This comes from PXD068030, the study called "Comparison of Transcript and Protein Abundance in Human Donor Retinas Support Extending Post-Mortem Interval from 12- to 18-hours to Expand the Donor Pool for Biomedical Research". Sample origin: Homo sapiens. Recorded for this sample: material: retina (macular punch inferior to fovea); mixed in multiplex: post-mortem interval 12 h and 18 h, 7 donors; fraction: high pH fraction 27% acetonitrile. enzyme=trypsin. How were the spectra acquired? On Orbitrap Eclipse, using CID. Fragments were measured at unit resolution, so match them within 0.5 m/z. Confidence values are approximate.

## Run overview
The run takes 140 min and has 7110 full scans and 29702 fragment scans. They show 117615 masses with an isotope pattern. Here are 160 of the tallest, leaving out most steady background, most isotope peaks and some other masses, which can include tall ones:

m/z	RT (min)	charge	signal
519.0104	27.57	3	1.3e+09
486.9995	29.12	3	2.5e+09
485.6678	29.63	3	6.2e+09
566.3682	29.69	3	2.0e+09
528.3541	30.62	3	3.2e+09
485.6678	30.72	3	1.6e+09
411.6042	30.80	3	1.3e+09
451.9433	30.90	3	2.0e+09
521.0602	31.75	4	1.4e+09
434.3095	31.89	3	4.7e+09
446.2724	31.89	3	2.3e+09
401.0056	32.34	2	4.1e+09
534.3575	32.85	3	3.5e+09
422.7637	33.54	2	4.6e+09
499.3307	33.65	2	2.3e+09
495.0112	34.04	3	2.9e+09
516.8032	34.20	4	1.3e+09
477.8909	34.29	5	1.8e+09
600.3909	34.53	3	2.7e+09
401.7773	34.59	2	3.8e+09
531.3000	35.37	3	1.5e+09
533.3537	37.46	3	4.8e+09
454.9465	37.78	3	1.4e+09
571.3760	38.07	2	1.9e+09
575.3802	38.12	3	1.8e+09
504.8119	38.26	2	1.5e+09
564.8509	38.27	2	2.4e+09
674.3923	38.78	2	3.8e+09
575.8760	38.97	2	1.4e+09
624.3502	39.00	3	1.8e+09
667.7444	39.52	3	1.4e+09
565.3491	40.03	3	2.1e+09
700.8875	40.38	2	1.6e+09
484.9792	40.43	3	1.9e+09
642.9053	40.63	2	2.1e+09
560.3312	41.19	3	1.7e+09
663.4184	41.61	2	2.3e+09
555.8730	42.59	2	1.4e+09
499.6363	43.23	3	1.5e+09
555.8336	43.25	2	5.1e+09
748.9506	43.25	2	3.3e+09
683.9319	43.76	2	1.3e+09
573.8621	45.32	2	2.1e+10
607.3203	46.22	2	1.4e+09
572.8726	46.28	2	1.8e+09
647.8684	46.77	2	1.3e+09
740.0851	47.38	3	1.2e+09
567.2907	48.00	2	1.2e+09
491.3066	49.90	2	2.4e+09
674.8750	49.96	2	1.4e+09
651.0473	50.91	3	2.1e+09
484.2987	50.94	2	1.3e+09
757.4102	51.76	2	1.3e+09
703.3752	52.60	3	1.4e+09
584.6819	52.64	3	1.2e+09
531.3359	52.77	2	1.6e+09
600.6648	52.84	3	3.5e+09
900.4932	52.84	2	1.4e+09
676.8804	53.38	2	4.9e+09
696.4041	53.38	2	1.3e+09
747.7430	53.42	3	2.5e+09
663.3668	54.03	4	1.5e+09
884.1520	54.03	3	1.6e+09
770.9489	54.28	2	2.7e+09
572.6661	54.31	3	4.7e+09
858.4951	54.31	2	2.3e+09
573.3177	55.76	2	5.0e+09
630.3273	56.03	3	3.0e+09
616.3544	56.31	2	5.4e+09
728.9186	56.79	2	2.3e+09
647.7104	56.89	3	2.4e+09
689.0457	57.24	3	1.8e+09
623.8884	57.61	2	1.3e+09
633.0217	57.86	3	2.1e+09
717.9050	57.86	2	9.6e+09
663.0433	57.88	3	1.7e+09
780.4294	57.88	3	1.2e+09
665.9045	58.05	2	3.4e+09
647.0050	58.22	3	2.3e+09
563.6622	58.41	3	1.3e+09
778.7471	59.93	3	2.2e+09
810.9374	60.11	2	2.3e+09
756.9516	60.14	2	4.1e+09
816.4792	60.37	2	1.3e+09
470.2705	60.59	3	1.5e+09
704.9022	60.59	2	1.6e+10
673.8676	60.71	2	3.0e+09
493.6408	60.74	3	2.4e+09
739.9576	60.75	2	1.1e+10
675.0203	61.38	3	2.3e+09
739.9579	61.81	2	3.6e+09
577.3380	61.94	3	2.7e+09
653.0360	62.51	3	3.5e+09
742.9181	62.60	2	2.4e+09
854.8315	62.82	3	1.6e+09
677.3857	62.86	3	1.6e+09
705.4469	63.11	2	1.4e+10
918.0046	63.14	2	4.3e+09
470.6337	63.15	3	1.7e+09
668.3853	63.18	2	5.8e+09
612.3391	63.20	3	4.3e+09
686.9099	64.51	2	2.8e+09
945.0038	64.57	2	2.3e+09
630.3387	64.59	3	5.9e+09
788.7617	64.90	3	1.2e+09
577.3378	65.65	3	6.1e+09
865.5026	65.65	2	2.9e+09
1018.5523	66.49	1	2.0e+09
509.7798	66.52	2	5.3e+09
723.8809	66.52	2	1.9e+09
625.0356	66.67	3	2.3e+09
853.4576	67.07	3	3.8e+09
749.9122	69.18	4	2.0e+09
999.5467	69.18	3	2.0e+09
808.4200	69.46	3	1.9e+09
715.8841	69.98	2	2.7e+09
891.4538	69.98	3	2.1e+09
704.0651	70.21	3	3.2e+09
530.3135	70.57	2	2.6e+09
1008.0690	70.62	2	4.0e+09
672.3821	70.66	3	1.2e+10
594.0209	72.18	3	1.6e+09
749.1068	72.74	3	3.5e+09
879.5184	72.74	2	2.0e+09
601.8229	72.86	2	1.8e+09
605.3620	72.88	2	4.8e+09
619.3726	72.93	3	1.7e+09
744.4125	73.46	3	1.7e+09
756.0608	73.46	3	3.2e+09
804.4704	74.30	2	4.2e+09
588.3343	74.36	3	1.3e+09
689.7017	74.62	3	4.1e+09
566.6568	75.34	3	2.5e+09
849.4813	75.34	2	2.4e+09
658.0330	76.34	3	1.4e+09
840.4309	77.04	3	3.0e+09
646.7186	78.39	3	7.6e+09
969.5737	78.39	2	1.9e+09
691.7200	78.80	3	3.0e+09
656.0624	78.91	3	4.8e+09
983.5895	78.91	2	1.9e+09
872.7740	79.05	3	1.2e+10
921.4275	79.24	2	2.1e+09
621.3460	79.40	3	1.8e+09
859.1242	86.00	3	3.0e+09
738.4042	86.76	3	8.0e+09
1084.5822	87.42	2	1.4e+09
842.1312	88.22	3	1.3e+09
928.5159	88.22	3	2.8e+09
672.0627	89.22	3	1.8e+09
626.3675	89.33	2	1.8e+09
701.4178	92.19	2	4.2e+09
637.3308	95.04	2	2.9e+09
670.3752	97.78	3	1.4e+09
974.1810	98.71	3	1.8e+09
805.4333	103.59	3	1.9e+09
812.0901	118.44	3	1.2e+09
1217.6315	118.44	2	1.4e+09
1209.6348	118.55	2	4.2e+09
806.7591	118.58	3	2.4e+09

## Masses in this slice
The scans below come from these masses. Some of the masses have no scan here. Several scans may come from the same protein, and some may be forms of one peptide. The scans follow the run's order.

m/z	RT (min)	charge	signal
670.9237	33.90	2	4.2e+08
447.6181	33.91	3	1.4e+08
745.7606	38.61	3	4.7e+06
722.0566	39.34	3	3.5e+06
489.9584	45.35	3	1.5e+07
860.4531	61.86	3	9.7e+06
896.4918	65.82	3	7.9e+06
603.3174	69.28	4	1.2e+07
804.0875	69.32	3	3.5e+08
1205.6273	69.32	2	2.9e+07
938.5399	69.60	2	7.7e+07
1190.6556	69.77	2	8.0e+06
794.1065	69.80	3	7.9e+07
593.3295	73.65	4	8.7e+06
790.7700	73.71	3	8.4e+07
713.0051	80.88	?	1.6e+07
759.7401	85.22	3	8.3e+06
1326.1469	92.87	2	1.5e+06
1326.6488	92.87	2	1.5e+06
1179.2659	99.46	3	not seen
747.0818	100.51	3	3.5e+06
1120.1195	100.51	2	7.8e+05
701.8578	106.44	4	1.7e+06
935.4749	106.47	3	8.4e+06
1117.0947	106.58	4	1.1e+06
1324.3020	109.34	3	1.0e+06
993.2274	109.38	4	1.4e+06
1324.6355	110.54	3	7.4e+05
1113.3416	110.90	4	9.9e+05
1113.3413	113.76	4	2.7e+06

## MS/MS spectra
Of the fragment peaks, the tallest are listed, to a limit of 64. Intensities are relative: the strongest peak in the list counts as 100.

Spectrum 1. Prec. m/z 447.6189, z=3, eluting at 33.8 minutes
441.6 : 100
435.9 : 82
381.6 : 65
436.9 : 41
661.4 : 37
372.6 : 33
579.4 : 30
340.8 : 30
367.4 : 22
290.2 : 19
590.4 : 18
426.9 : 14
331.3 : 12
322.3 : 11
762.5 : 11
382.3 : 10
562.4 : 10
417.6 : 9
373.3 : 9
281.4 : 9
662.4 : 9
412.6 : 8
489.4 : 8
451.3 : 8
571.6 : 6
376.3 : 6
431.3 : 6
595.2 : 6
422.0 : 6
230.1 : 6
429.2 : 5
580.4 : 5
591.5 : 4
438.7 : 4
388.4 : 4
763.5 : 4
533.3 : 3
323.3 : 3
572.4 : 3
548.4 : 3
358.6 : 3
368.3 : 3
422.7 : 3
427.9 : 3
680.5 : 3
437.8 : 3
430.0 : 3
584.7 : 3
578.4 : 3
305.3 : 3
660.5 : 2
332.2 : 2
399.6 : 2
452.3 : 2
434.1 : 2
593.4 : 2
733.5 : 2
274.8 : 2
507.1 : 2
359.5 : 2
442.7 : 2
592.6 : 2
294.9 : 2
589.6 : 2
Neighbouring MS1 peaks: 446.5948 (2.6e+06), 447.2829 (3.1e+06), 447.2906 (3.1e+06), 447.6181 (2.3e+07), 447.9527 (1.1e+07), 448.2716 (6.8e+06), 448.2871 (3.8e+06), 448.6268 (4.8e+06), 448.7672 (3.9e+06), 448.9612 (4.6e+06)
Peak labels: 451.3: y1, 579.4: y3, 290.2: y3++, 680.5: y4, 340.8: y4++, 376.3: y5++, 426.9: y6++, 489.4: b2, 590.4: b3, 661.4: b4, 331.3: b4++, 762.5: b5, 381.6: b5++, 367.4: y5-H2O++, 322.3: b4-H2O++, 372.6: b5-H2O++, 562.4: a3 or y3-NH3, 441.6: precursor-H2O+++, 452.3: y1 13C, 580.4: y3 13C, 591.5: b3 13C, 662.4: b4 13C, 763.5: b5 13C
Putative peptide: [TMTpro]-LATATGAK[TMTpro]
Assignment confidence: firm
From: WD repeat-containing protein 11 (WDR11, Q9BZH6)

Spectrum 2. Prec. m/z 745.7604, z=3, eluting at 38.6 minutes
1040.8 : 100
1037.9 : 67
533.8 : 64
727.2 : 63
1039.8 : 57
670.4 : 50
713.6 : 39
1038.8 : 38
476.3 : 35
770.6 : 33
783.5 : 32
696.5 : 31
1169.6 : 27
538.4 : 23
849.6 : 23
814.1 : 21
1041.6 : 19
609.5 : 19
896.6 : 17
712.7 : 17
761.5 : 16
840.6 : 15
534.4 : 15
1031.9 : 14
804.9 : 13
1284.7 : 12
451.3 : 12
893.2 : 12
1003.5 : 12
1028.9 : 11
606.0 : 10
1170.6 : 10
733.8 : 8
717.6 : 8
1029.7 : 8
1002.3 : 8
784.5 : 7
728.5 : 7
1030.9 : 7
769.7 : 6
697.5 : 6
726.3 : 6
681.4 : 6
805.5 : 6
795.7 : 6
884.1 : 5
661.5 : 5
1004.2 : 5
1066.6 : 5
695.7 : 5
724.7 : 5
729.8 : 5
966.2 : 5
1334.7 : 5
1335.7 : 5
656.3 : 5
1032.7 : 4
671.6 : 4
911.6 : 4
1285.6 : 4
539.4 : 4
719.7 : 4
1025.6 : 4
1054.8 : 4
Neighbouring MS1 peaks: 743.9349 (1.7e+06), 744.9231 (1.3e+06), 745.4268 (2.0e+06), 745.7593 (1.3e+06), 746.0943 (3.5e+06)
Peak labels: 451.3: y1, 538.4: y2, 609.5: y3, 696.5: y4, 783.5: y5, 896.6: y6, 1025.6: y7, 1169.6: y9, 1284.7: y10, 476.3: b3++, 1066.6: b4, 533.8: b4++, 606.0: b6++, 670.4: b7++, 727.2: b8++, 770.6: b9++, 814.1: b10++, 849.6: b11++, 893.2: b12++, 661.5: b7-H2O++, 761.5: b9-H2O++, 840.6: b11-H2O++, 884.1: b12-H2O++, 539.4: y2 13C, 697.5: y4 13C, 784.5: y5 13C, 1170.6: y9 13C, 1285.6: y10 13C
Putative peptide: [TMTpro]-K[TMTpro]VDDGSELSSASK[TMTpro]
Assignment confidence: firm
From: Medium-wave-sensitive opsin 2 (OPN1MW2, P0DN77) (or a close relative)

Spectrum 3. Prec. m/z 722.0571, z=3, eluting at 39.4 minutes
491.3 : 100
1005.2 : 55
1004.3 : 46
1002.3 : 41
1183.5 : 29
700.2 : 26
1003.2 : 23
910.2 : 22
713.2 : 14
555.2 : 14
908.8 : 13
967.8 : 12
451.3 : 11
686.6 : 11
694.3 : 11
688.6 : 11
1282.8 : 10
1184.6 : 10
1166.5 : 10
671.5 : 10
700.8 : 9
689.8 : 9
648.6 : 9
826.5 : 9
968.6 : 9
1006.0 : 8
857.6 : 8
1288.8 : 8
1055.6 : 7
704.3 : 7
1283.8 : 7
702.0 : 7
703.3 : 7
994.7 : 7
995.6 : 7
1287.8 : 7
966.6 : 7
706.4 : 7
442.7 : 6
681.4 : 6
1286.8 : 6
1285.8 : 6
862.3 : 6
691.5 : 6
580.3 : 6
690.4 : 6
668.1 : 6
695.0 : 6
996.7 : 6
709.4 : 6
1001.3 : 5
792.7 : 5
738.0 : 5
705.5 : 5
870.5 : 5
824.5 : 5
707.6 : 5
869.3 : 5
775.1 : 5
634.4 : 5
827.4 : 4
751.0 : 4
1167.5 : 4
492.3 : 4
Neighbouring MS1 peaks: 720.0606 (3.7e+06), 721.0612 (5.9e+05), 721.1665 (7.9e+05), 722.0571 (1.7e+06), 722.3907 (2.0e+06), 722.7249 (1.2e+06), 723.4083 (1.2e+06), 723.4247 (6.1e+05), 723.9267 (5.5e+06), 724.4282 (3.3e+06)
Peak labels: 451.3: y1, 580.3: y2, 1055.6: y5, 1183.5: y6, 491.3: b3++, 555.2: b4++, 648.6: b5++, 857.6: b8++, 1166.5: y6-NH3, 1167.5: y6-NH3 13C, 1184.6: y6 13C
Putative peptide: [TMTpro]-K[TMTpro]EN[Deamidated]QWC[Carbamidomethyl]EEK[TMTpro]
Assignment confidence: good
From: S-phase kinase-associated protein 1 (SKP1, P63208)

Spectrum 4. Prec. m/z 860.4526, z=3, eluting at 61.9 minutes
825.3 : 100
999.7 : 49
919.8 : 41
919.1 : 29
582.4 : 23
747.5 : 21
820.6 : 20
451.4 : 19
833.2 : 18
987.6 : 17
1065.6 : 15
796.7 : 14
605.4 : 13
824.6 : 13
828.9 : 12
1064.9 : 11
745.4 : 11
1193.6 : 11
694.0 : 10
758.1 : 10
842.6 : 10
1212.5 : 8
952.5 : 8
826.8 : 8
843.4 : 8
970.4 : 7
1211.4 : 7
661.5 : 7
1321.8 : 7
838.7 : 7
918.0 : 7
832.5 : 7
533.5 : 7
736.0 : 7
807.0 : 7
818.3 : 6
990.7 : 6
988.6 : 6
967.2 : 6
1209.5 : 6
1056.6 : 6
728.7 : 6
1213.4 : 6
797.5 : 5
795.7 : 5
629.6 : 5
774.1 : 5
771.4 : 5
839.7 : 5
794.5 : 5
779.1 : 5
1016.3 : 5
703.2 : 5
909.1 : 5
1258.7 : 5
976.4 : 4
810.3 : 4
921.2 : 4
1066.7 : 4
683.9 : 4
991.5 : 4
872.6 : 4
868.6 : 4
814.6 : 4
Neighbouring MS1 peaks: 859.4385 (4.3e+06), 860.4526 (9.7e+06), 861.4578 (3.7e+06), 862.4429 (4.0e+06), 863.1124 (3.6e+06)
Peak labels: 451.4: y1, 582.4: y2, 745.4: y3, 987.6: y5, 1258.7: y8, 694.0: y9++, 758.1: y10++, 814.6: y11++, 605.4: b3, 952.5: b6, 1065.6: b7, 1193.6: b8, 1321.8: b9, 661.5: b9++, 747.5: b11++, 796.7: b12++, 918.0: b14++, 999.7: b15++, 1064.9: b16++, 842.6: y4-NH3, 771.4: b5-H2O, 988.6: y5 13C, 1066.7: b7 13C
Putative peptide: [TMTpro]-TQAPSYLQQN[Deamidated]GVQNYMK[TMTpro]
Assignment confidence: good
From: Cullin-5 (CUL5, Q93034)

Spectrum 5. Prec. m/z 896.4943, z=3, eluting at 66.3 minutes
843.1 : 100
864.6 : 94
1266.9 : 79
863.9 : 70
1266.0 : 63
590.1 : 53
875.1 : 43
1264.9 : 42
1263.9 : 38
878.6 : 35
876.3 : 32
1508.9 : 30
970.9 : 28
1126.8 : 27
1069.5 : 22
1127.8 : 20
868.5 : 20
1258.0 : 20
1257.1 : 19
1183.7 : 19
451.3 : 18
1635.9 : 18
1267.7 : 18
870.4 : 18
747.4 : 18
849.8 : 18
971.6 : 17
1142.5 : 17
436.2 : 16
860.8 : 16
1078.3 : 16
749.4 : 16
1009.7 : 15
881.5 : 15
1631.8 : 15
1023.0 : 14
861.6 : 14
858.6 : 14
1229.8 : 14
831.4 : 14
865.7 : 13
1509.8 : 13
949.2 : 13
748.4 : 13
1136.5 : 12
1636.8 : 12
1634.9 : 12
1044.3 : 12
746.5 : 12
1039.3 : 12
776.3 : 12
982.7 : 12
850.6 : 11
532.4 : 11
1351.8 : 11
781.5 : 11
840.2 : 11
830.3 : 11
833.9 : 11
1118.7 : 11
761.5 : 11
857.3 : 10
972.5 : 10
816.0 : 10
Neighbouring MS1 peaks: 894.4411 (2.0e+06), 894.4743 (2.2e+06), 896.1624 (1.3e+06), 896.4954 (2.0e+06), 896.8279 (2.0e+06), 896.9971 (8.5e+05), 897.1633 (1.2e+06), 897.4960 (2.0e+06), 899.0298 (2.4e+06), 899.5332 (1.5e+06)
Peak labels: 436.2: y3, 747.4: y6, 1351.8: y9, 849.8: y12++, 532.4: b2, 761.5: b5, 1136.5: b8, 1508.9: b12, 1126.8: b16++, 1183.7: b17++, 1257.1: b18++, 1069.5: b15++ or y17-H2O++, 1509.8: b12 13C
Putative peptide: [TMTpro]-QVGATVEFTVGDK[TMTpro]PVN[Deamidated]NFR
Assignment confidence: good
From: Protein unc-119 homolog A (UNC119, Q13432)

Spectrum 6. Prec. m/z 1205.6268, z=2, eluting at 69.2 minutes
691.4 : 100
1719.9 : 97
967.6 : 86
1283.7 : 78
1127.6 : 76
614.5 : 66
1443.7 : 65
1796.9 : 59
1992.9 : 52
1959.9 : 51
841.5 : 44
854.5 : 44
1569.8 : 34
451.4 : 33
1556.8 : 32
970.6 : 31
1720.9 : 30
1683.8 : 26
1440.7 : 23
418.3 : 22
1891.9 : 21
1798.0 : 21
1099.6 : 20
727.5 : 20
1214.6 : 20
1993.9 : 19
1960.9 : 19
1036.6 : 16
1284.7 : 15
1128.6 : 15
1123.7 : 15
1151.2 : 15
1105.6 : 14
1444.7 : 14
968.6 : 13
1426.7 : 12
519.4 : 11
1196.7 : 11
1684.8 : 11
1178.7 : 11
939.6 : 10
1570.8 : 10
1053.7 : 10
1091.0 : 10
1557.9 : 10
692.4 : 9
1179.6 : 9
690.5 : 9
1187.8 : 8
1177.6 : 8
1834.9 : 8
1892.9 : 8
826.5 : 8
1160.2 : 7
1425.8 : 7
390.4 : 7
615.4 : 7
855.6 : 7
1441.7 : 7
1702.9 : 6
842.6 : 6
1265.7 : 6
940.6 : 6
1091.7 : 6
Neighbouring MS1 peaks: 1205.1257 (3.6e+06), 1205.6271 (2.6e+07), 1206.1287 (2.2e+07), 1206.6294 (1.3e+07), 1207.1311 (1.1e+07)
Peak labels: 451.4: y1, 614.5: y2, 727.5: y3, 841.5: y4, 970.6: y5, 1099.6: y6, 1283.7: y8, 1443.7: y9, 1556.8: y10, 1719.9: y11, 1834.9: y12, 1891.9: y13, 1992.9: y14, 418.3: b1, 519.4: b2, 691.4: b4, 854.5: b5, 967.6: b6, 1127.6: b7, 1214.6: b8, 1440.7: b10, 1569.8: b11, 1683.8: b12, 1796.9: b13, 1959.9: b14, 1178.7: y7-H2O, 1265.7: y8-H2O, 1425.8: y9-H2O, 1426.7: y9-NH3, 1702.9: y11-NH3, 390.4: a1, 826.5: a5, 939.6: a6, 615.4: y2 13C, 692.4: b4 13C, 842.6: y4 13C, 855.6: b5 13C, 968.6: b6 13C, 1128.6: b7 13C, 1284.7: y8 13C, 1441.7: b10 13C, 1444.7: y9 13C, 1557.9: y10 13C, 1570.8: b11 13C, 1684.8: b12 13C, 1720.9: y11 13C, 1798.0: b13 13C, 1892.9: y13 13C, 1960.9: b14 13C, 1993.9: y14 13C
Putative peptide: [TMTpro]-ITGDYLC[Carbamidomethyl]SPEENIYK[TMTpro]
Assignment confidence: firm
From: Protein unc-119 homolog A (UNC119, Q13432)

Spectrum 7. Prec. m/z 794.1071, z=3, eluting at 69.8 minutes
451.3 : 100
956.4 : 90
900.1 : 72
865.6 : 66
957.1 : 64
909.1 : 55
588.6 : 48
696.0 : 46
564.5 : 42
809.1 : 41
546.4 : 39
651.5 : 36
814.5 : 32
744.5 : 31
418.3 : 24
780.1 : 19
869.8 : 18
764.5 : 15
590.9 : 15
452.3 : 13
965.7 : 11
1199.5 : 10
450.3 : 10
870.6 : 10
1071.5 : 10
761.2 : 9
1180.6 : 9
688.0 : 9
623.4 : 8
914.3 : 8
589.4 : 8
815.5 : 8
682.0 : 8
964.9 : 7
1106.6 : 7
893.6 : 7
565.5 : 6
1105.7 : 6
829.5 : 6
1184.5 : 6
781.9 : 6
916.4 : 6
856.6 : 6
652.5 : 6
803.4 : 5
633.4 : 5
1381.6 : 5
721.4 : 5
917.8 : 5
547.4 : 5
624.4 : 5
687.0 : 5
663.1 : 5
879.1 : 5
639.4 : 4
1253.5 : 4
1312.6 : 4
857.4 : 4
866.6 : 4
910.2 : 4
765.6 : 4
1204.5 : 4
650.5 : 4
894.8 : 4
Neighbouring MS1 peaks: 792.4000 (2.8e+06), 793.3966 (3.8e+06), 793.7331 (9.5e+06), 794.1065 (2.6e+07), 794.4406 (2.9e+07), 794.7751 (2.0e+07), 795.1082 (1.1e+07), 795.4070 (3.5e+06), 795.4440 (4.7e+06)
Peak labels: 451.3: y1, 564.5: y2, 651.5: y3, 764.5: y4, 869.8: y13++, 418.3: b1, 546.4: b2, 814.5: b5, 688.0: b10++, 744.5: b11++, 809.1: b12++, 865.6: b13++, 909.1: b14++, 965.7: b15++, 633.4: y3-H2O, 856.6: b13-H2O++, 900.1: b14-H2O++, 956.4: b15-H2O++, 452.3: y1 13C, 565.5: y2 13C, 652.5: y3 13C, 765.6: y4 13C, 815.5: b5 13C
Putative peptide: [TMTpro]-IQPGNPSC[Carbamidomethyl]TDLELSLK[TMTpro]
Assignment confidence: firm
From: AP-1 complex subunit beta-1 (AP1B1, Q10567)

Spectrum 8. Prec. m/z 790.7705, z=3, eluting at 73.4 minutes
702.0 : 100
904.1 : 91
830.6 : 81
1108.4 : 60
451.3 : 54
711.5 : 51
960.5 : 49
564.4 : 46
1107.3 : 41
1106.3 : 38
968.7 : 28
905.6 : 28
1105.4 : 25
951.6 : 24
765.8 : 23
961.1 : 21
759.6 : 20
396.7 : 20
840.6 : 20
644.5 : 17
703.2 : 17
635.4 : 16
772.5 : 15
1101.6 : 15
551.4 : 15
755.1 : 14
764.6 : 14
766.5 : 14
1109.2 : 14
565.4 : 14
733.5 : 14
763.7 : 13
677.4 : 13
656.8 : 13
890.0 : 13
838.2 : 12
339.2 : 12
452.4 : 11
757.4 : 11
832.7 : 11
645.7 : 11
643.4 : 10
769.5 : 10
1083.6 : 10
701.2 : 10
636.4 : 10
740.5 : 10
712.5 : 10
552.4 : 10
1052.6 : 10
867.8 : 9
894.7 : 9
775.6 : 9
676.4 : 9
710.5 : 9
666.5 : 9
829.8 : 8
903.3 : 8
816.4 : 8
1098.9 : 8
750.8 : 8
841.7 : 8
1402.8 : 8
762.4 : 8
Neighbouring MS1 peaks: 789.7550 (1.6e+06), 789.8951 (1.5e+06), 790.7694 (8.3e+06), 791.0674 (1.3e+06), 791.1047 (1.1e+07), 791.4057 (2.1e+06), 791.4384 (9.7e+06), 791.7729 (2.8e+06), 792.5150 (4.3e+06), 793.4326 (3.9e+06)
Peak labels: 451.3: y1, 564.4: y2, 711.5: y3, 840.6: y4, 968.7: y5, 1083.6: y6, 733.5: y9++, 677.4: b3, 339.2: b3++, 396.7: b4++, 1101.6: b7, 551.4: b7++, 644.5: b8++, 1402.8: b9, 702.0: b9++, 765.8: b10++, 830.6: b11++, 904.1: b12++, 960.5: b13++, 635.4: y7++ or b8-H2O++, 951.6: b13-H2O++ or y5-NH3, 452.4: y1 13C, 565.4: y2 13C, 712.5: y3 13C, 841.7: y4 13C
Putative peptide: [TMTpro]-RTDDIPVWDQEFLK[TMTpro]
Assignment confidence: firm
From: S-phase kinase-associated protein 1 (SKP1, P63208)

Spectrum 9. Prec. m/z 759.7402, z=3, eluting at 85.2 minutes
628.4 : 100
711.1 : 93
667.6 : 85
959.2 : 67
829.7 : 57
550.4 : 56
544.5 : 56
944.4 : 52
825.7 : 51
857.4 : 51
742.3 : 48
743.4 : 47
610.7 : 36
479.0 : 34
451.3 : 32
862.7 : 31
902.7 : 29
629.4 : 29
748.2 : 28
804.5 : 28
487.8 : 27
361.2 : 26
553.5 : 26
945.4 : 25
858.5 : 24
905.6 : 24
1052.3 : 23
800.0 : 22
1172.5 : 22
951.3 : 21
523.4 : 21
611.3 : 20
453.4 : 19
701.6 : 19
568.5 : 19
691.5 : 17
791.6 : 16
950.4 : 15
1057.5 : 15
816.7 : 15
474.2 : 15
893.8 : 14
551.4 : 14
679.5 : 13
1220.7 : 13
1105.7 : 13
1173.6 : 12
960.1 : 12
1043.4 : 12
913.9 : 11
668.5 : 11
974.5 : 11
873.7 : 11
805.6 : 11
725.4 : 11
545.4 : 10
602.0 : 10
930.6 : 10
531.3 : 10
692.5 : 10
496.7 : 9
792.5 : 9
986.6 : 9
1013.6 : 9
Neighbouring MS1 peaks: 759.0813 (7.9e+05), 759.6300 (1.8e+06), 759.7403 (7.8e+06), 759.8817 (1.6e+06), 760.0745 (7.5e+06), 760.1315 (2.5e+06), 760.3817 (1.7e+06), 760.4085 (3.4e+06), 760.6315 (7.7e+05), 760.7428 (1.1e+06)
Peak labels: 361.2: y3, 474.2: y4, 531.3: y5, 628.4: y6, 742.3: y7, 857.4: y8, 944.4: y9, 1057.5: y10, 1172.5: y11, 829.7: y16++, 523.4: b2, 691.5: b4, 804.5: b5, 905.6: b6, 1105.7: b8, 1220.7: b9, 610.7: b9++, 667.6: b10++, 711.1: b11++, 825.7: b13++, 902.7: b15++, 959.2: b16++, 1052.3: b18++, 725.4: y7-NH3, 602.0: b9-H2O++, 629.4: y6 13C, 692.5: b4 13C, 805.6: b5 13C, 858.5: y8 13C, 945.4: y9 13C, 1173.6: y11 13C
Putative peptide: [TMTpro]-AFPALTSLDLSDNPGLGER
Assignment confidence: firm
From: Monocyte differentiation antigen CD14 (CD14, P08571)

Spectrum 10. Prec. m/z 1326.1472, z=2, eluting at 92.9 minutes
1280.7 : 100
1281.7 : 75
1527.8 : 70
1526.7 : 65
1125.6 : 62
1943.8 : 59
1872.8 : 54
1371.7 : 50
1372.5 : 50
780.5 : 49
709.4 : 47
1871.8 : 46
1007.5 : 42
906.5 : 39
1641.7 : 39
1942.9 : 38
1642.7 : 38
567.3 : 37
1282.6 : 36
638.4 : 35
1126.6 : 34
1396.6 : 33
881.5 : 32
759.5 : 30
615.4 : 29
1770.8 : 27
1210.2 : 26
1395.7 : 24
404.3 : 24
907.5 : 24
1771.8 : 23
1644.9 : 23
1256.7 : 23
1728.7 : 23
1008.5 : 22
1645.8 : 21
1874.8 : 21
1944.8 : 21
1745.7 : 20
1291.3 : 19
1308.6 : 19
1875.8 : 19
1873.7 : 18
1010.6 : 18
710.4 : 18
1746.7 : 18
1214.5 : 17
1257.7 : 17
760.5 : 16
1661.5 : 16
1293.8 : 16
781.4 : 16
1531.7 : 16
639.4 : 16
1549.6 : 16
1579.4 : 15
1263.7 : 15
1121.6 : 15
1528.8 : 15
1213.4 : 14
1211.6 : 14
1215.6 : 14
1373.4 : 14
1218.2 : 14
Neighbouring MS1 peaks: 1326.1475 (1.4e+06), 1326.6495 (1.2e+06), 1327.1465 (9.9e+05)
Peak labels: 615.4: y5, 759.5: y7, 906.5: y8, 1007.5: y9, 1280.7: y11, 1395.7: y12, 1526.7: y13, 1641.7: y14, 1770.8: y15, 1871.8: y16, 1942.9: y17, 404.3: b1, 567.3: b2, 638.4: b3, 709.4: b4, 780.5: b5, 881.5: b6, 1010.6: b7, 1125.6: b8, 1256.7: b9, 1371.7: b10, 1531.7: b11, 1644.9: b12, 1745.7: b13, 1263.7: y11-NH3, 639.4: b3 13C, 710.4: b4 13C, 760.5: y7 13C, 781.4: b5 13C, 907.5: y8 13C, 1008.5: y9 13C, 1126.6: b8 13C, 1257.7: b9 13C, 1281.7: y11 13C, 1372.5: b10 13C, 1527.8: y13 13C, 1642.7: y14 13C, 1645.8: b12 13C, 1746.7: b13 13C, 1771.8: y15 13C, 1872.8: y16 13C
Putative peptide: [TMTpro]-VYAAATEDMDC[Carbamidomethyl]LTFGSPVLMR
Assignment confidence: firm
From: Flap endonuclease 1 (FEN1, P39748)

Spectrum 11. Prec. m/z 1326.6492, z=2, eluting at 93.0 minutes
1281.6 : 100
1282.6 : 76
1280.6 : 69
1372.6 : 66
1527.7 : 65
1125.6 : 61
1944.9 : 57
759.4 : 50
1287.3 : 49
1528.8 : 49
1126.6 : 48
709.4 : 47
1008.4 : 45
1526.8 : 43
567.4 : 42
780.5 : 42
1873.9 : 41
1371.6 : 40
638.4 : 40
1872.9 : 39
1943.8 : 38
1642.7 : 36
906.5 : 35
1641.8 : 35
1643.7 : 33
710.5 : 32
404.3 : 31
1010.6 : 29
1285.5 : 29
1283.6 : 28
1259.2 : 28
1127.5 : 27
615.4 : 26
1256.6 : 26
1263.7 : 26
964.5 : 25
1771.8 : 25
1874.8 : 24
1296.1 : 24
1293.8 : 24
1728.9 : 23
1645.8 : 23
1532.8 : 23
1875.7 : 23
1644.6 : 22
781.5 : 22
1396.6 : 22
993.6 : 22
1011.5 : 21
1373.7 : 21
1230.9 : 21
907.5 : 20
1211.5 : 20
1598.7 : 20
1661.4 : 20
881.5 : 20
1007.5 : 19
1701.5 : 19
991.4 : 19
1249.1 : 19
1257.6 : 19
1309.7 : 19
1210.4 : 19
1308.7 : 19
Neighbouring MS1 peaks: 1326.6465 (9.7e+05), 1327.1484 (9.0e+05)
Peak labels: 615.4: y5, 759.4: y7, 906.5: y8, 1280.6: y11, 1526.8: y13, 1641.8: y14, 404.3: b1, 567.4: b2, 638.4: b3, 709.4: b4, 780.5: b5, 881.5: b6, 1010.6: b7, 1125.6: b8, 1256.6: b9, 1371.6: b10, 1263.7: y11-NH3, 993.6: b7-NH3, 1007.5: y9 or y18++, 781.5: b5 13C, 907.5: y8 13C, 1011.5: b7 13C, 1126.6: b8 13C, 1257.6: b9 13C, 1642.7: y14 13C
Putative peptide: [TMTpro]-VYAAATEDMDC[Carbamidomethyl]LTFGSPVLMR isolated at M+1
Assignment confidence: firm
From: Flap endonuclease 1 (FEN1, P39748)

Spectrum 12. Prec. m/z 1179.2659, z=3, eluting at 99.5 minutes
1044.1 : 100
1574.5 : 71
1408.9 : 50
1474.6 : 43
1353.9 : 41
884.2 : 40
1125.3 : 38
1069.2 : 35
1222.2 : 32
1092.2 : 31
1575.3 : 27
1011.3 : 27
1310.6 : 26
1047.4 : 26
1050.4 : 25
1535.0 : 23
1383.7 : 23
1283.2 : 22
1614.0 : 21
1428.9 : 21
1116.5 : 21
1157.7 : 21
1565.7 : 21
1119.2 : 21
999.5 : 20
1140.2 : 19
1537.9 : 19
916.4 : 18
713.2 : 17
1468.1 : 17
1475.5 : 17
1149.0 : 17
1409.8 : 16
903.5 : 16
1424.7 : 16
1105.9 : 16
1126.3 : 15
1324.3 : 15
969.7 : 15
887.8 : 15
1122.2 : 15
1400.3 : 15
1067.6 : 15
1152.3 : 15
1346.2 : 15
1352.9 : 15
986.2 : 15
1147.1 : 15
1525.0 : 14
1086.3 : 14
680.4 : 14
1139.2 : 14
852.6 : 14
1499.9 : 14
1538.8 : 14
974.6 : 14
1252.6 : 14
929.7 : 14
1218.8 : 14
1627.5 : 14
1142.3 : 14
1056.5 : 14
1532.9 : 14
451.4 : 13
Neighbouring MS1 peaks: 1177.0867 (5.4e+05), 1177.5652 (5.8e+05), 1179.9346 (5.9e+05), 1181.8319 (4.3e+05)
Peak labels: 916.4: y8, 1428.9: y22++, 1535.0: y24++, 680.4: b3, 852.6: b9++, 1310.6: b17++, 1353.9: b18++, 1532.9: b21++, 986.2: b12-H2O++
Putative peptide: [TMTpro]-YPN[Deamidated]K[TMTpro]YESVIATLC[Carbamidomethyl]ENLDSLDEPEAR
Assignment confidence: speculative
From: AP-1 complex subunit beta-1 (AP1B1, Q10567), if the peptide is right

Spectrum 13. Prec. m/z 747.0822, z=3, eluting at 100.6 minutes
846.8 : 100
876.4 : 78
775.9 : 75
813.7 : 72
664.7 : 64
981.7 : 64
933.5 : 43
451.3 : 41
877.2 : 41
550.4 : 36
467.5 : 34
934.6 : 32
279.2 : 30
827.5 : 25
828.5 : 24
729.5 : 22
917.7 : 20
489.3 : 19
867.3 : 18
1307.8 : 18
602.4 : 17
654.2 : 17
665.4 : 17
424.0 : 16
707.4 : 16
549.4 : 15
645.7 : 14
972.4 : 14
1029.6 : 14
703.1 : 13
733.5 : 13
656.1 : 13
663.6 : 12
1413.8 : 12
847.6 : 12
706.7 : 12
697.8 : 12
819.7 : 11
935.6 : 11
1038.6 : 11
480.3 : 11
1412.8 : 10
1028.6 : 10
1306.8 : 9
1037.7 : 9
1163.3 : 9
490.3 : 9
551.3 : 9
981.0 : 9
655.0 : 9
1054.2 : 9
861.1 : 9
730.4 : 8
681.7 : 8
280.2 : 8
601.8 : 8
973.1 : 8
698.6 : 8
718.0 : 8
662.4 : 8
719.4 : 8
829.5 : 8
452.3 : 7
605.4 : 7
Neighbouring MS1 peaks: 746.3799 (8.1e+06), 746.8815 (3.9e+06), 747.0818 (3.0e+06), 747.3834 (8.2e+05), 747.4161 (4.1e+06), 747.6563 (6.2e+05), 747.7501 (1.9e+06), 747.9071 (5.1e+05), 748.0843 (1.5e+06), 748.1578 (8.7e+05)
Peak labels: 279.2: y2, 489.3: y4, 602.4: y5, 827.5: y7, 1037.7: y9, 1306.8: y12, 605.4: b3, 733.5: b4, 933.5: b6, 467.5: b6++, 601.8: b9++, 1412.8: b11, 819.7: b13++, 876.4: b14++, 981.0: b16++, 1029.6: b17++, 934.6: b6 13C
Putative peptide: [TMTpro]-NVSQLSPDGPLPQLPLPY
Assignment confidence: firm
From: Trafficking protein particle complex subunit 8 (TRAPPC8, Q9Y2L5)

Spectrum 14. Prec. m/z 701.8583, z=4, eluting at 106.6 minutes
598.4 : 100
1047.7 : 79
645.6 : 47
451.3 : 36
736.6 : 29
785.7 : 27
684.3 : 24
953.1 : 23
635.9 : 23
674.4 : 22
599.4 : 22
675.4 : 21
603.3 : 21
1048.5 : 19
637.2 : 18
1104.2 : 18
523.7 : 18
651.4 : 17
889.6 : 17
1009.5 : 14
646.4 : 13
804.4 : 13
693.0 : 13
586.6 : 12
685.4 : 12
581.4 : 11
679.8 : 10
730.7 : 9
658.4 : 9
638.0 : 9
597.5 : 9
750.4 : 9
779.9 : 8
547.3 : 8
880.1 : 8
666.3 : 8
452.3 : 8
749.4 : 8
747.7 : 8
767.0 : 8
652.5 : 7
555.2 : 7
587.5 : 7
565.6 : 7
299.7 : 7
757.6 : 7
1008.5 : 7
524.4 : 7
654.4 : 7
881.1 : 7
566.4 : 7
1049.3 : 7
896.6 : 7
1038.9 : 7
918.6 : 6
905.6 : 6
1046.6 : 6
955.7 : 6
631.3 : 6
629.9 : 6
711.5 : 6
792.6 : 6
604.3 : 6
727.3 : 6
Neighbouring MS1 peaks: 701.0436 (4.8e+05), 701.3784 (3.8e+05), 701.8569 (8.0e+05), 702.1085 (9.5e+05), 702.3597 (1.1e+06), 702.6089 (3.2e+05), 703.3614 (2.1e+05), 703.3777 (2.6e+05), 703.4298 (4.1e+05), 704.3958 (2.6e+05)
Peak labels: 451.3: y1, 598.4: y2, 299.7: y2++, 711.5: y3, 896.6: y5, 880.1: y12++, 547.3: b2, 804.4: b4, 918.6: b5, 1046.6: b6, 767.0: b10++, 889.6: b12++, 1047.7: b15++, 1104.2: b16++, 1009.5: y6-H2O, 658.4: b3-NH3, 581.4: y2-NH3 or b7++, 452.3: y1 13C, 599.4: y2 13C
Putative peptide: [TMTpro]-ELQENQDEIENMMNAIFK[TMTpro]
Assignment confidence: firm
From: Cohesin subunit SA-2 (STAG2, Q8N3U4)

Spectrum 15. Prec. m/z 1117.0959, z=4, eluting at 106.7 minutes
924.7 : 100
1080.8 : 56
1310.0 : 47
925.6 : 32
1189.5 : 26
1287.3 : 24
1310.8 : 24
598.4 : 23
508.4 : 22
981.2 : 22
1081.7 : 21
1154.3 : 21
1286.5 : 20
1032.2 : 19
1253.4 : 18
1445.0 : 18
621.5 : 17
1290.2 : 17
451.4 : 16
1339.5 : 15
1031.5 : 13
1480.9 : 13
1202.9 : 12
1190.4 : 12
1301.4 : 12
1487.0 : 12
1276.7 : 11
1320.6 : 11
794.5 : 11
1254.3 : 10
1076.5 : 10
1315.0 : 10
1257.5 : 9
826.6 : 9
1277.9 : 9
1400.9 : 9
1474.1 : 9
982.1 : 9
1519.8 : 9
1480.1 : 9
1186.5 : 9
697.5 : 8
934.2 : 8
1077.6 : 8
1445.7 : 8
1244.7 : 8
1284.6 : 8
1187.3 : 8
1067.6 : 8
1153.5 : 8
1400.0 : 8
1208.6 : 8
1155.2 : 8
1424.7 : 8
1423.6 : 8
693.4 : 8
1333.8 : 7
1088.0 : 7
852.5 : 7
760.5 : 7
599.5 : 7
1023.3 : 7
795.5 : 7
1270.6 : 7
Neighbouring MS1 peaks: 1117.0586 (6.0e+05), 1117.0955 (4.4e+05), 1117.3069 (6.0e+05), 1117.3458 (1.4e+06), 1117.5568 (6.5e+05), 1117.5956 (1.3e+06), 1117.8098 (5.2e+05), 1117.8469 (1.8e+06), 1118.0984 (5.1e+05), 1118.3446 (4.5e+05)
Peak labels: 451.4: y1, 508.4: y2, 621.5: y3, 1333.8: y10, 1189.5: y20++, 1253.4: y21++, 1310.0: y22++, 1423.6: y24++, 1474.1: y25++, 693.4: b3, 794.5: b4, 1519.8: b11, 760.5: b11++, 924.7: b14++, 1080.8: b17++, 1202.9: b19++, 1400.0: b23-H2O++, 795.5: b4 13C
Putative peptide: [TMTpro]-M[Oxidation]IQTPDADLDVTNIIQADEPTTLTTNALDLNSVLGK[TMTpro]
Assignment confidence: good
From: Aminoacyl tRNA synthase complex-interacting multifunctional protein 2 (AIMP2, Q13155)

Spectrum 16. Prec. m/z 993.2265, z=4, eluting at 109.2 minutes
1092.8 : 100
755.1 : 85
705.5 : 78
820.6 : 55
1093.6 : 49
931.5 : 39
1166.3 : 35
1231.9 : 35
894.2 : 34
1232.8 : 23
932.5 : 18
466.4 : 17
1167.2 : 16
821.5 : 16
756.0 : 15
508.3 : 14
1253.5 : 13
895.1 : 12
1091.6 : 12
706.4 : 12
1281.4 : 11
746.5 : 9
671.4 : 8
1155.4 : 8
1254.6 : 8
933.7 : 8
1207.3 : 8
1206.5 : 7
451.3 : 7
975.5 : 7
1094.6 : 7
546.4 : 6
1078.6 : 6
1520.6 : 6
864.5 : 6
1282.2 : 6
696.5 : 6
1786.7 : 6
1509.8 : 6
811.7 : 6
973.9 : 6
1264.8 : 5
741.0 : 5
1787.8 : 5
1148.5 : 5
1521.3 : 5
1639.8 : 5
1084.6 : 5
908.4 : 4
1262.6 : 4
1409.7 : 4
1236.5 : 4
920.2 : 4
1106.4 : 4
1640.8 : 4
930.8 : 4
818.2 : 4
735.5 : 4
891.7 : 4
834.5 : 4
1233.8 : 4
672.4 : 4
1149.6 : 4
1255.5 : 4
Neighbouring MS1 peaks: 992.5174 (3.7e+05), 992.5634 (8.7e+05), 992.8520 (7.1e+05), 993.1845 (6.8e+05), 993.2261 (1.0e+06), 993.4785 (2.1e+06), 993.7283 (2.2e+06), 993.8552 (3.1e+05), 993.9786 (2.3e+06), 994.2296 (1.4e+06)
Peak labels: 451.3: y1, 508.3: y2, 671.4: y3, 834.5: y4, 931.5: y5, 466.4: y5++, 1078.6: y6, 1092.8: y16++, 1166.3: y17++, 1231.9: y18++, 1281.4: y19++, 735.5: b4, 864.5: b5, 1091.6: b7, 1148.5: b8, 1262.6: b9, 1409.7: b10, 705.5: b10++, 755.1: b11++, 1639.8: b12, 820.6: b12++, 1786.7: b13, 894.2: b13++, 672.4: y3 13C, 932.5: y5 13C, 1149.6: b8 13C, 1640.8: b12 13C, 1787.8: b13 13C
Putative peptide: [TMTpro]-DEDAENLGNFVMFPAN[Deamidated]GNIDLM[Oxidation]YFPYYGK[TMTpro]
Assignment confidence: fair
Lower-ranked matches: [TMTpro]-DEDAENLGNFVMFPANGN[Deamidated]IDLM[Oxidation]YFPYYGK[TMTpro] (speculative); [TMTpro]-DEDAENLGNFVMFP[Oxidation]AN[Deamidated]GNIDLMYFPYYGK[TMTpro] (speculative)
From: Sodium/potassium-transporting ATPase subunit beta-2 (ATP1B2, P14415)

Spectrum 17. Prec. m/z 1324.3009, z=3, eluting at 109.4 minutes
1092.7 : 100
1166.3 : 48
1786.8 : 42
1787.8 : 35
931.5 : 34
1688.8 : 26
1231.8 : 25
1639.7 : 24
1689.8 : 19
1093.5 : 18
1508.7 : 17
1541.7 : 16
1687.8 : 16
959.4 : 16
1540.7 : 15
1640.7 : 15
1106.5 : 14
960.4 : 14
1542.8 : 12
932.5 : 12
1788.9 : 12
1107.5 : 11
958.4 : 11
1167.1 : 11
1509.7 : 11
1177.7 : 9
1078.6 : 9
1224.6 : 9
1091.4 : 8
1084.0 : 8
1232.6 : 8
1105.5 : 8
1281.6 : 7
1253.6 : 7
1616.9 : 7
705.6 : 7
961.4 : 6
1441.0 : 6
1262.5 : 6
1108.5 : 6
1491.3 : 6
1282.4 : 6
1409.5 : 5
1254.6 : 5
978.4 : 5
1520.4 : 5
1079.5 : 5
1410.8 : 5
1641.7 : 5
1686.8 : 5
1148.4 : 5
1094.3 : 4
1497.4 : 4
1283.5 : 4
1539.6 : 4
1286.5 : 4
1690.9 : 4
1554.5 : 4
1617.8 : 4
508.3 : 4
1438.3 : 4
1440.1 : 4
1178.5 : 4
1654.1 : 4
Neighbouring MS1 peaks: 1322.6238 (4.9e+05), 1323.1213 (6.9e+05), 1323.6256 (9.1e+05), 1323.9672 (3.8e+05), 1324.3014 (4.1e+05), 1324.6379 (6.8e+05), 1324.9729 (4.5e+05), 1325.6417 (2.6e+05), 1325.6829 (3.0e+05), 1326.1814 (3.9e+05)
Peak labels: 508.3: y2, 931.5: y5, 1078.6: y6, 1616.9: y10, 1092.7: y16++, 1166.3: y17++, 1231.8: y18++, 1440.1: y22++, 1654.1: y26++, 978.4: b6, 1091.4: b7, 1148.4: b8, 1262.5: b9, 1409.5: b10, 1508.7: b11, 1639.7: b12, 1786.8: b13, 1177.7: b19++, 1520.4: b24++, 1224.6: y7-NH3, 932.5: y5 13C, 1079.5: y6 13C, 1509.7: b11 13C, 1617.8: y10 13C, 1640.7: b12 13C, 1787.8: b13 13C
Putative peptide: [TMTpro]-DEDAENLGNFVMFPAN[Deamidated]GNIDLM[Oxidation]YFPYYGK[TMTpro] isolated at M+1
Assignment confidence: fair
Lower-ranked matches: [TMTpro]-DEDAENLGNFVMFPANGN[Deamidated]IDLM[Oxidation]YFPYYGK[TMTpro] isolated at M+1 (speculative)
From: Sodium/potassium-transporting ATPase subunit beta-2 (ATP1B2, P14415)

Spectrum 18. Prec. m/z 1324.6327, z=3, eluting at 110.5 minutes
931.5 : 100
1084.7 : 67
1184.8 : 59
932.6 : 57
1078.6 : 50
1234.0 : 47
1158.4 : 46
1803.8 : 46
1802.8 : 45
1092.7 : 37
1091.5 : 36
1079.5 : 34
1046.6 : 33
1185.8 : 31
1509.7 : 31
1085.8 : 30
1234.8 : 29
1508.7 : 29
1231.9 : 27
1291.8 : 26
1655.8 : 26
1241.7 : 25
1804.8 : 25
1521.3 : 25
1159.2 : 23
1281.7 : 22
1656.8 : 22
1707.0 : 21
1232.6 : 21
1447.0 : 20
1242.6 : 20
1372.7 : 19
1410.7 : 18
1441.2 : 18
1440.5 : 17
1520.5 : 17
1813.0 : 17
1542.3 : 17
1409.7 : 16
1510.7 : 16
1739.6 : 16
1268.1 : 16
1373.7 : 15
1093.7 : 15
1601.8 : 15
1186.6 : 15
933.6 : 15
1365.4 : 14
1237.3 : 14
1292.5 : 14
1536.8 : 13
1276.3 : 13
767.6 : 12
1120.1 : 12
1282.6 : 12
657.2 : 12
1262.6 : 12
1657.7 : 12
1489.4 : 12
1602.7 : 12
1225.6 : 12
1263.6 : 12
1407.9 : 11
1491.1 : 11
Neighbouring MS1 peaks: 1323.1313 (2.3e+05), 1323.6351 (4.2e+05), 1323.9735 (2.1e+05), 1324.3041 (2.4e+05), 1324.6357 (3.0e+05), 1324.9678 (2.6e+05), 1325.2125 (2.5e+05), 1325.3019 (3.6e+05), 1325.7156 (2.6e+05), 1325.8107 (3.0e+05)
Peak labels: 931.5: y5, 1078.6: y6, 1241.7: y7, 1372.7: y8, 1084.7: y16++, 1158.4: y17++, 1231.9: y18++, 1440.5: y22++, 1091.5: b7, 1262.6: b9, 1409.7: b10, 1508.7: b11, 1655.8: b12, 1802.8: b13, 1365.4: b22++, 1447.0: b23++, 1520.5: b24++, 1120.1: b18-H2O++, 1234.0: b20-H2O++, 932.6: y5 13C, 1079.5: y6 13C, 1242.6: y7 13C, 1263.6: b9 13C, 1373.7: y8 13C, 1509.7: b11 13C, 1656.8: b12 13C, 1803.8: b13 13C
Putative peptide: [TMTpro]-DEDAENLGNFVM[Oxidation]FPAN[Deamidated]GNIDLMYFPYYGK[TMTpro] isolated at M+2
Assignment confidence: fair
Lower-ranked matches: [TMTpro]-DEDAENLGNFVM[Oxidation]FPANGN[Deamidated]IDLMYFPYYGK[TMTpro] isolated at M+2 (speculative)
From: Sodium/potassium-transporting ATPase subunit beta-2 (ATP1B2, P14415)

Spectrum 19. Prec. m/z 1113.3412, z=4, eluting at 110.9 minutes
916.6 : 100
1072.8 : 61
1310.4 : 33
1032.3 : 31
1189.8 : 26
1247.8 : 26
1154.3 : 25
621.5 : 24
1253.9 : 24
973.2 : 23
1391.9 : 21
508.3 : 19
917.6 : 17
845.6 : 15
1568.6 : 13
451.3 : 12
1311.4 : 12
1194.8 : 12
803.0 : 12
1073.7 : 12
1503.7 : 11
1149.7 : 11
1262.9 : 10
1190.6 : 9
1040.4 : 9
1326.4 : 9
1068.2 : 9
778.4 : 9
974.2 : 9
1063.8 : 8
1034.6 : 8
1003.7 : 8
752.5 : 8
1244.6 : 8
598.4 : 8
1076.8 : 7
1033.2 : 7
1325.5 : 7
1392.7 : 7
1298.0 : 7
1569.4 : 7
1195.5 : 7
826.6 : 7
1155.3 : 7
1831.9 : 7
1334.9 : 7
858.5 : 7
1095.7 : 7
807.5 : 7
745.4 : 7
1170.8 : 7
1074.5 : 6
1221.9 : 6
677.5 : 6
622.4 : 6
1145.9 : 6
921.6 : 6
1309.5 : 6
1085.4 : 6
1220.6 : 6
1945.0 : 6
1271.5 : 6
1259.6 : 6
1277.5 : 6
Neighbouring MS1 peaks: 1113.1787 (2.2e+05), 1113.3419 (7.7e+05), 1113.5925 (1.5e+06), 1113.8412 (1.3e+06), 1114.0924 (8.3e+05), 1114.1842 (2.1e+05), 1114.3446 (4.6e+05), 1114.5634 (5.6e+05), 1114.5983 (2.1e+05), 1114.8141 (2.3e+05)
Against scan 15, the neutral mass is about 15.02 Da lighter. The peaks in common include scan 15's y1, y2, y3, y20++, y21++ and y22++. Moved by the same mass, divided by the ion's charge: that scan's b17++ to 1072.8.
Peak labels: 451.3: y1, 508.3: y2, 621.5: y3, 807.5: y5, 921.6: y6, 1034.6: y7, 1149.7: y8, 1262.9: y9, 1032.3: y17++, 1154.3: y19++, 1189.8: y20++, 1253.9: y21++, 1310.4: y22++, 677.5: b3, 778.4: b4, 1503.7: b11, 803.0: b12++, 1831.9: b14, 916.6: b14++, 1945.0: b15, 973.2: b15++, 1072.8: b17++, 1194.8: b19++, 858.5: b5-NH3, 1391.9: b23-H2O++, 622.4: y3 13C
Putative peptide: [TMTpro]-MIQTPDADLDVTNIIQADEPTTLTTN[Deamidated]ALDLNSVLGK[TMTpro]
Assignment confidence: fair
From: Aminoacyl tRNA synthase complex-interacting multifunctional protein 2 (AIMP2, Q13155), if the peptide is right

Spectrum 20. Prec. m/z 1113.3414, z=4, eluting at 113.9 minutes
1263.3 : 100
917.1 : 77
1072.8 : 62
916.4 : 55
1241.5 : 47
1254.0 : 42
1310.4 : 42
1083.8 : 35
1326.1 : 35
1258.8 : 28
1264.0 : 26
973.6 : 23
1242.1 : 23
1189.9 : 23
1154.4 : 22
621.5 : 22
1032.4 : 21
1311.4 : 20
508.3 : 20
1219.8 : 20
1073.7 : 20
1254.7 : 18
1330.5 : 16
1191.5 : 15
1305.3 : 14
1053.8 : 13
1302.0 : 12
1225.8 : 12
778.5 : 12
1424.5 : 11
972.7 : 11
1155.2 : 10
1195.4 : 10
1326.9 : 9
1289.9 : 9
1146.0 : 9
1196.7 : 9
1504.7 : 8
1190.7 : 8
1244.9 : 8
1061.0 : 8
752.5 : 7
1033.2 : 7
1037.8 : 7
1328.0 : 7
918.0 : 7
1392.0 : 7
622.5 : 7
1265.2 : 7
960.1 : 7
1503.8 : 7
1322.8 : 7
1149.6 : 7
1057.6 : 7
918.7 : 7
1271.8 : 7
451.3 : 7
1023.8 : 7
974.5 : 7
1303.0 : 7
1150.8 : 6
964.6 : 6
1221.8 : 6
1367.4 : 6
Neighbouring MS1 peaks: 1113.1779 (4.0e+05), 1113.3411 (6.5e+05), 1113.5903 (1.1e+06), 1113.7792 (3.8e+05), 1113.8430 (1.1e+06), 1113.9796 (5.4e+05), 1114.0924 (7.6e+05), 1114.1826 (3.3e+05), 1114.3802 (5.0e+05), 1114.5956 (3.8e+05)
Peak labels: 451.3: y1, 508.3: y2, 621.5: y3, 1032.4: y17++, 1154.4: y19++, 1189.9: y20++, 1254.0: y21++, 1310.4: y22++, 778.5: b4, 1289.9: b9, 1503.8: b11, 916.4: b14++, 1072.8: b17++, 1271.8: b9-H2O, 622.5: y3 13C
Putative peptide: [TMTpro]-MIQTPDADLDVTNIIQADEPTTLTTNALDLN[Deamidated]SVLGK[TMTpro]
Assignment confidence: tentative
Lower-ranked matches: [TMTpro]-MIQTPDADLDVTNIIQADEPTTLTTN[Deamidated]ALDLNSVLGK[TMTpro] (speculative); [TMTpro]-MIQTPDADLDVTN[Deamidated]IIQADEPTTLTTNALDLNSVLGK[TMTpro] (speculative)
From: Aminoacyl tRNA synthase complex-interacting multifunctional protein 2 (AIMP2, Q13155), if the peptide is right

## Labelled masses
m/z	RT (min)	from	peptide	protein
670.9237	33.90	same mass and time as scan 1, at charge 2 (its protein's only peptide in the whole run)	[TMTpro]-LATATGAK[TMTpro]	WDR11 (rests on one peptide)
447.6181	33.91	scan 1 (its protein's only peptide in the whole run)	[TMTpro]-LATATGAK[TMTpro]	WDR11 (rests on one peptide)
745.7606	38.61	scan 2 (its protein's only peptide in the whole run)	[TMTpro]-K[TMTpro]VDDGSELSSASK[TMTpro]	OPN1MW2 (or a close relative) (rests on one peptide)
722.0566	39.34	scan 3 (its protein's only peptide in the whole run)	[TMTpro]-K[TMTpro]EN[Deamidated]QWC[Carbamidomethyl]EEK[TMTpro]	SKP1 (rests on one peptide)
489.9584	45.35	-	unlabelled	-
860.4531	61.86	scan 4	[TMTpro]-TQAPSYLQQN[Deamidated]GVQNYMK[TMTpro]	CUL5
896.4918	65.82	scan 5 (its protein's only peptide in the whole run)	[TMTpro]-QVGATVEFTVGDK[TMTpro]PVN[Deamidated]NFR	UNC119 (rests on one peptide)
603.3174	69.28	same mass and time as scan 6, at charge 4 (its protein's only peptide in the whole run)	[TMTpro]-ITGDYLC[Carbamidomethyl]SPEENIYK[TMTpro]	UNC119 (rests on one peptide)
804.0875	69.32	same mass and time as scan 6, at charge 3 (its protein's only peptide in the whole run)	[TMTpro]-ITGDYLC[Carbamidomethyl]SPEENIYK[TMTpro]	UNC119 (rests on one peptide)
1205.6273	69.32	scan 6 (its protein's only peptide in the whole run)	[TMTpro]-ITGDYLC[Carbamidomethyl]SPEENIYK[TMTpro]	UNC119 (rests on one peptide)
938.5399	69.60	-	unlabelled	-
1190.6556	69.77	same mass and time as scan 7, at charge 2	[TMTpro]-IQPGNPSC[Carbamidomethyl]TDLELSLK[TMTpro]	AP1B1
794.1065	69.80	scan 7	[TMTpro]-IQPGNPSC[Carbamidomethyl]TDLELSLK[TMTpro]	AP1B1
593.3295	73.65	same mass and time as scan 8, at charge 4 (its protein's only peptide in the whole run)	[TMTpro]-RTDDIPVWDQEFLK[TMTpro]	SKP1 (rests on one peptide)
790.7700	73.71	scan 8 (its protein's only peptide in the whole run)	[TMTpro]-RTDDIPVWDQEFLK[TMTpro]	SKP1 (rests on one peptide)
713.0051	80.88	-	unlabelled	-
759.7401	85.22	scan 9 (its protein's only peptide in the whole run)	[TMTpro]-AFPALTSLDLSDNPGLGER	CD14 (rests on one peptide)
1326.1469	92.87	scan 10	[TMTpro]-VYAAATEDMDC[Carbamidomethyl]LTFGSPVLMR	FEN1
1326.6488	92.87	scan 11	[TMTpro]-VYAAATEDMDC[Carbamidomethyl]LTFGSPVLMR isolated at M+1	FEN1
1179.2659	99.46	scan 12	[TMTpro]-YPN[Deamidated]K[TMTpro]YESVIATLC[Carbamidomethyl]ENLDSLDEPEAR (only a guess)	AP1B1, if the peptide is right
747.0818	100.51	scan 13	[TMTpro]-NVSQLSPDGPLPQLPLPY	TRAPPC8
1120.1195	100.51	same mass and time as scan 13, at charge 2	[TMTpro]-NVSQLSPDGPLPQLPLPY	TRAPPC8
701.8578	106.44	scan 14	[TMTpro]-ELQENQDEIENMMNAIFK[TMTpro]	STAG2
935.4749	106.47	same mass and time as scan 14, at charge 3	[TMTpro]-ELQENQDEIENMMNAIFK[TMTpro]	STAG2
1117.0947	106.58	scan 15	[TMTpro]-M[Oxidation]IQTPDADLDVTNIIQADEPTTLTTNALDLNSVLGK[TMTpro]	AIMP2
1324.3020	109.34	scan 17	[TMTpro]-DEDAENLGNFVMFPAN[Deamidated]GNIDLM[Oxidation]YFPYYGK[TMTpro] isolated at M+1 (uncertain)	ATP1B2
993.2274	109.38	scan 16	[TMTpro]-DEDAENLGNFVMFPAN[Deamidated]GNIDLM[Oxidation]YFPYYGK[TMTpro] (site uncertain)	ATP1B2
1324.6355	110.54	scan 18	[TMTpro]-DEDAENLGNFVM[Oxidation]FPAN[Deamidated]GNIDLMYFPYYGK[TMTpro] isolated at M+2 (uncertain)	ATP1B2
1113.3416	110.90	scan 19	[TMTpro]-MIQTPDADLDVTNIIQADEPTTLTTN[Deamidated]ALDLNSVLGK[TMTpro] (uncertain)	AIMP2, if the peptide is right
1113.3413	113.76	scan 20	[TMTpro]-MIQTPDADLDVTNIIQADEPTTLTTNALDLN[Deamidated]SVLGK[TMTpro] (only a guess)	AIMP2, if the peptide is right

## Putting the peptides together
- Scans 3 and 8: 2 peptides of S-phase kinase-associated protein 1 (SKP1, P63208). These scans cover residues 81-94 and 155-163 of its 163 residues.
- Scans 5 and 6: 2 peptides of Protein unc-119 homolog A (UNC119, Q13432). These scans cover residues 71-85 and 142-160 of its 240 residues.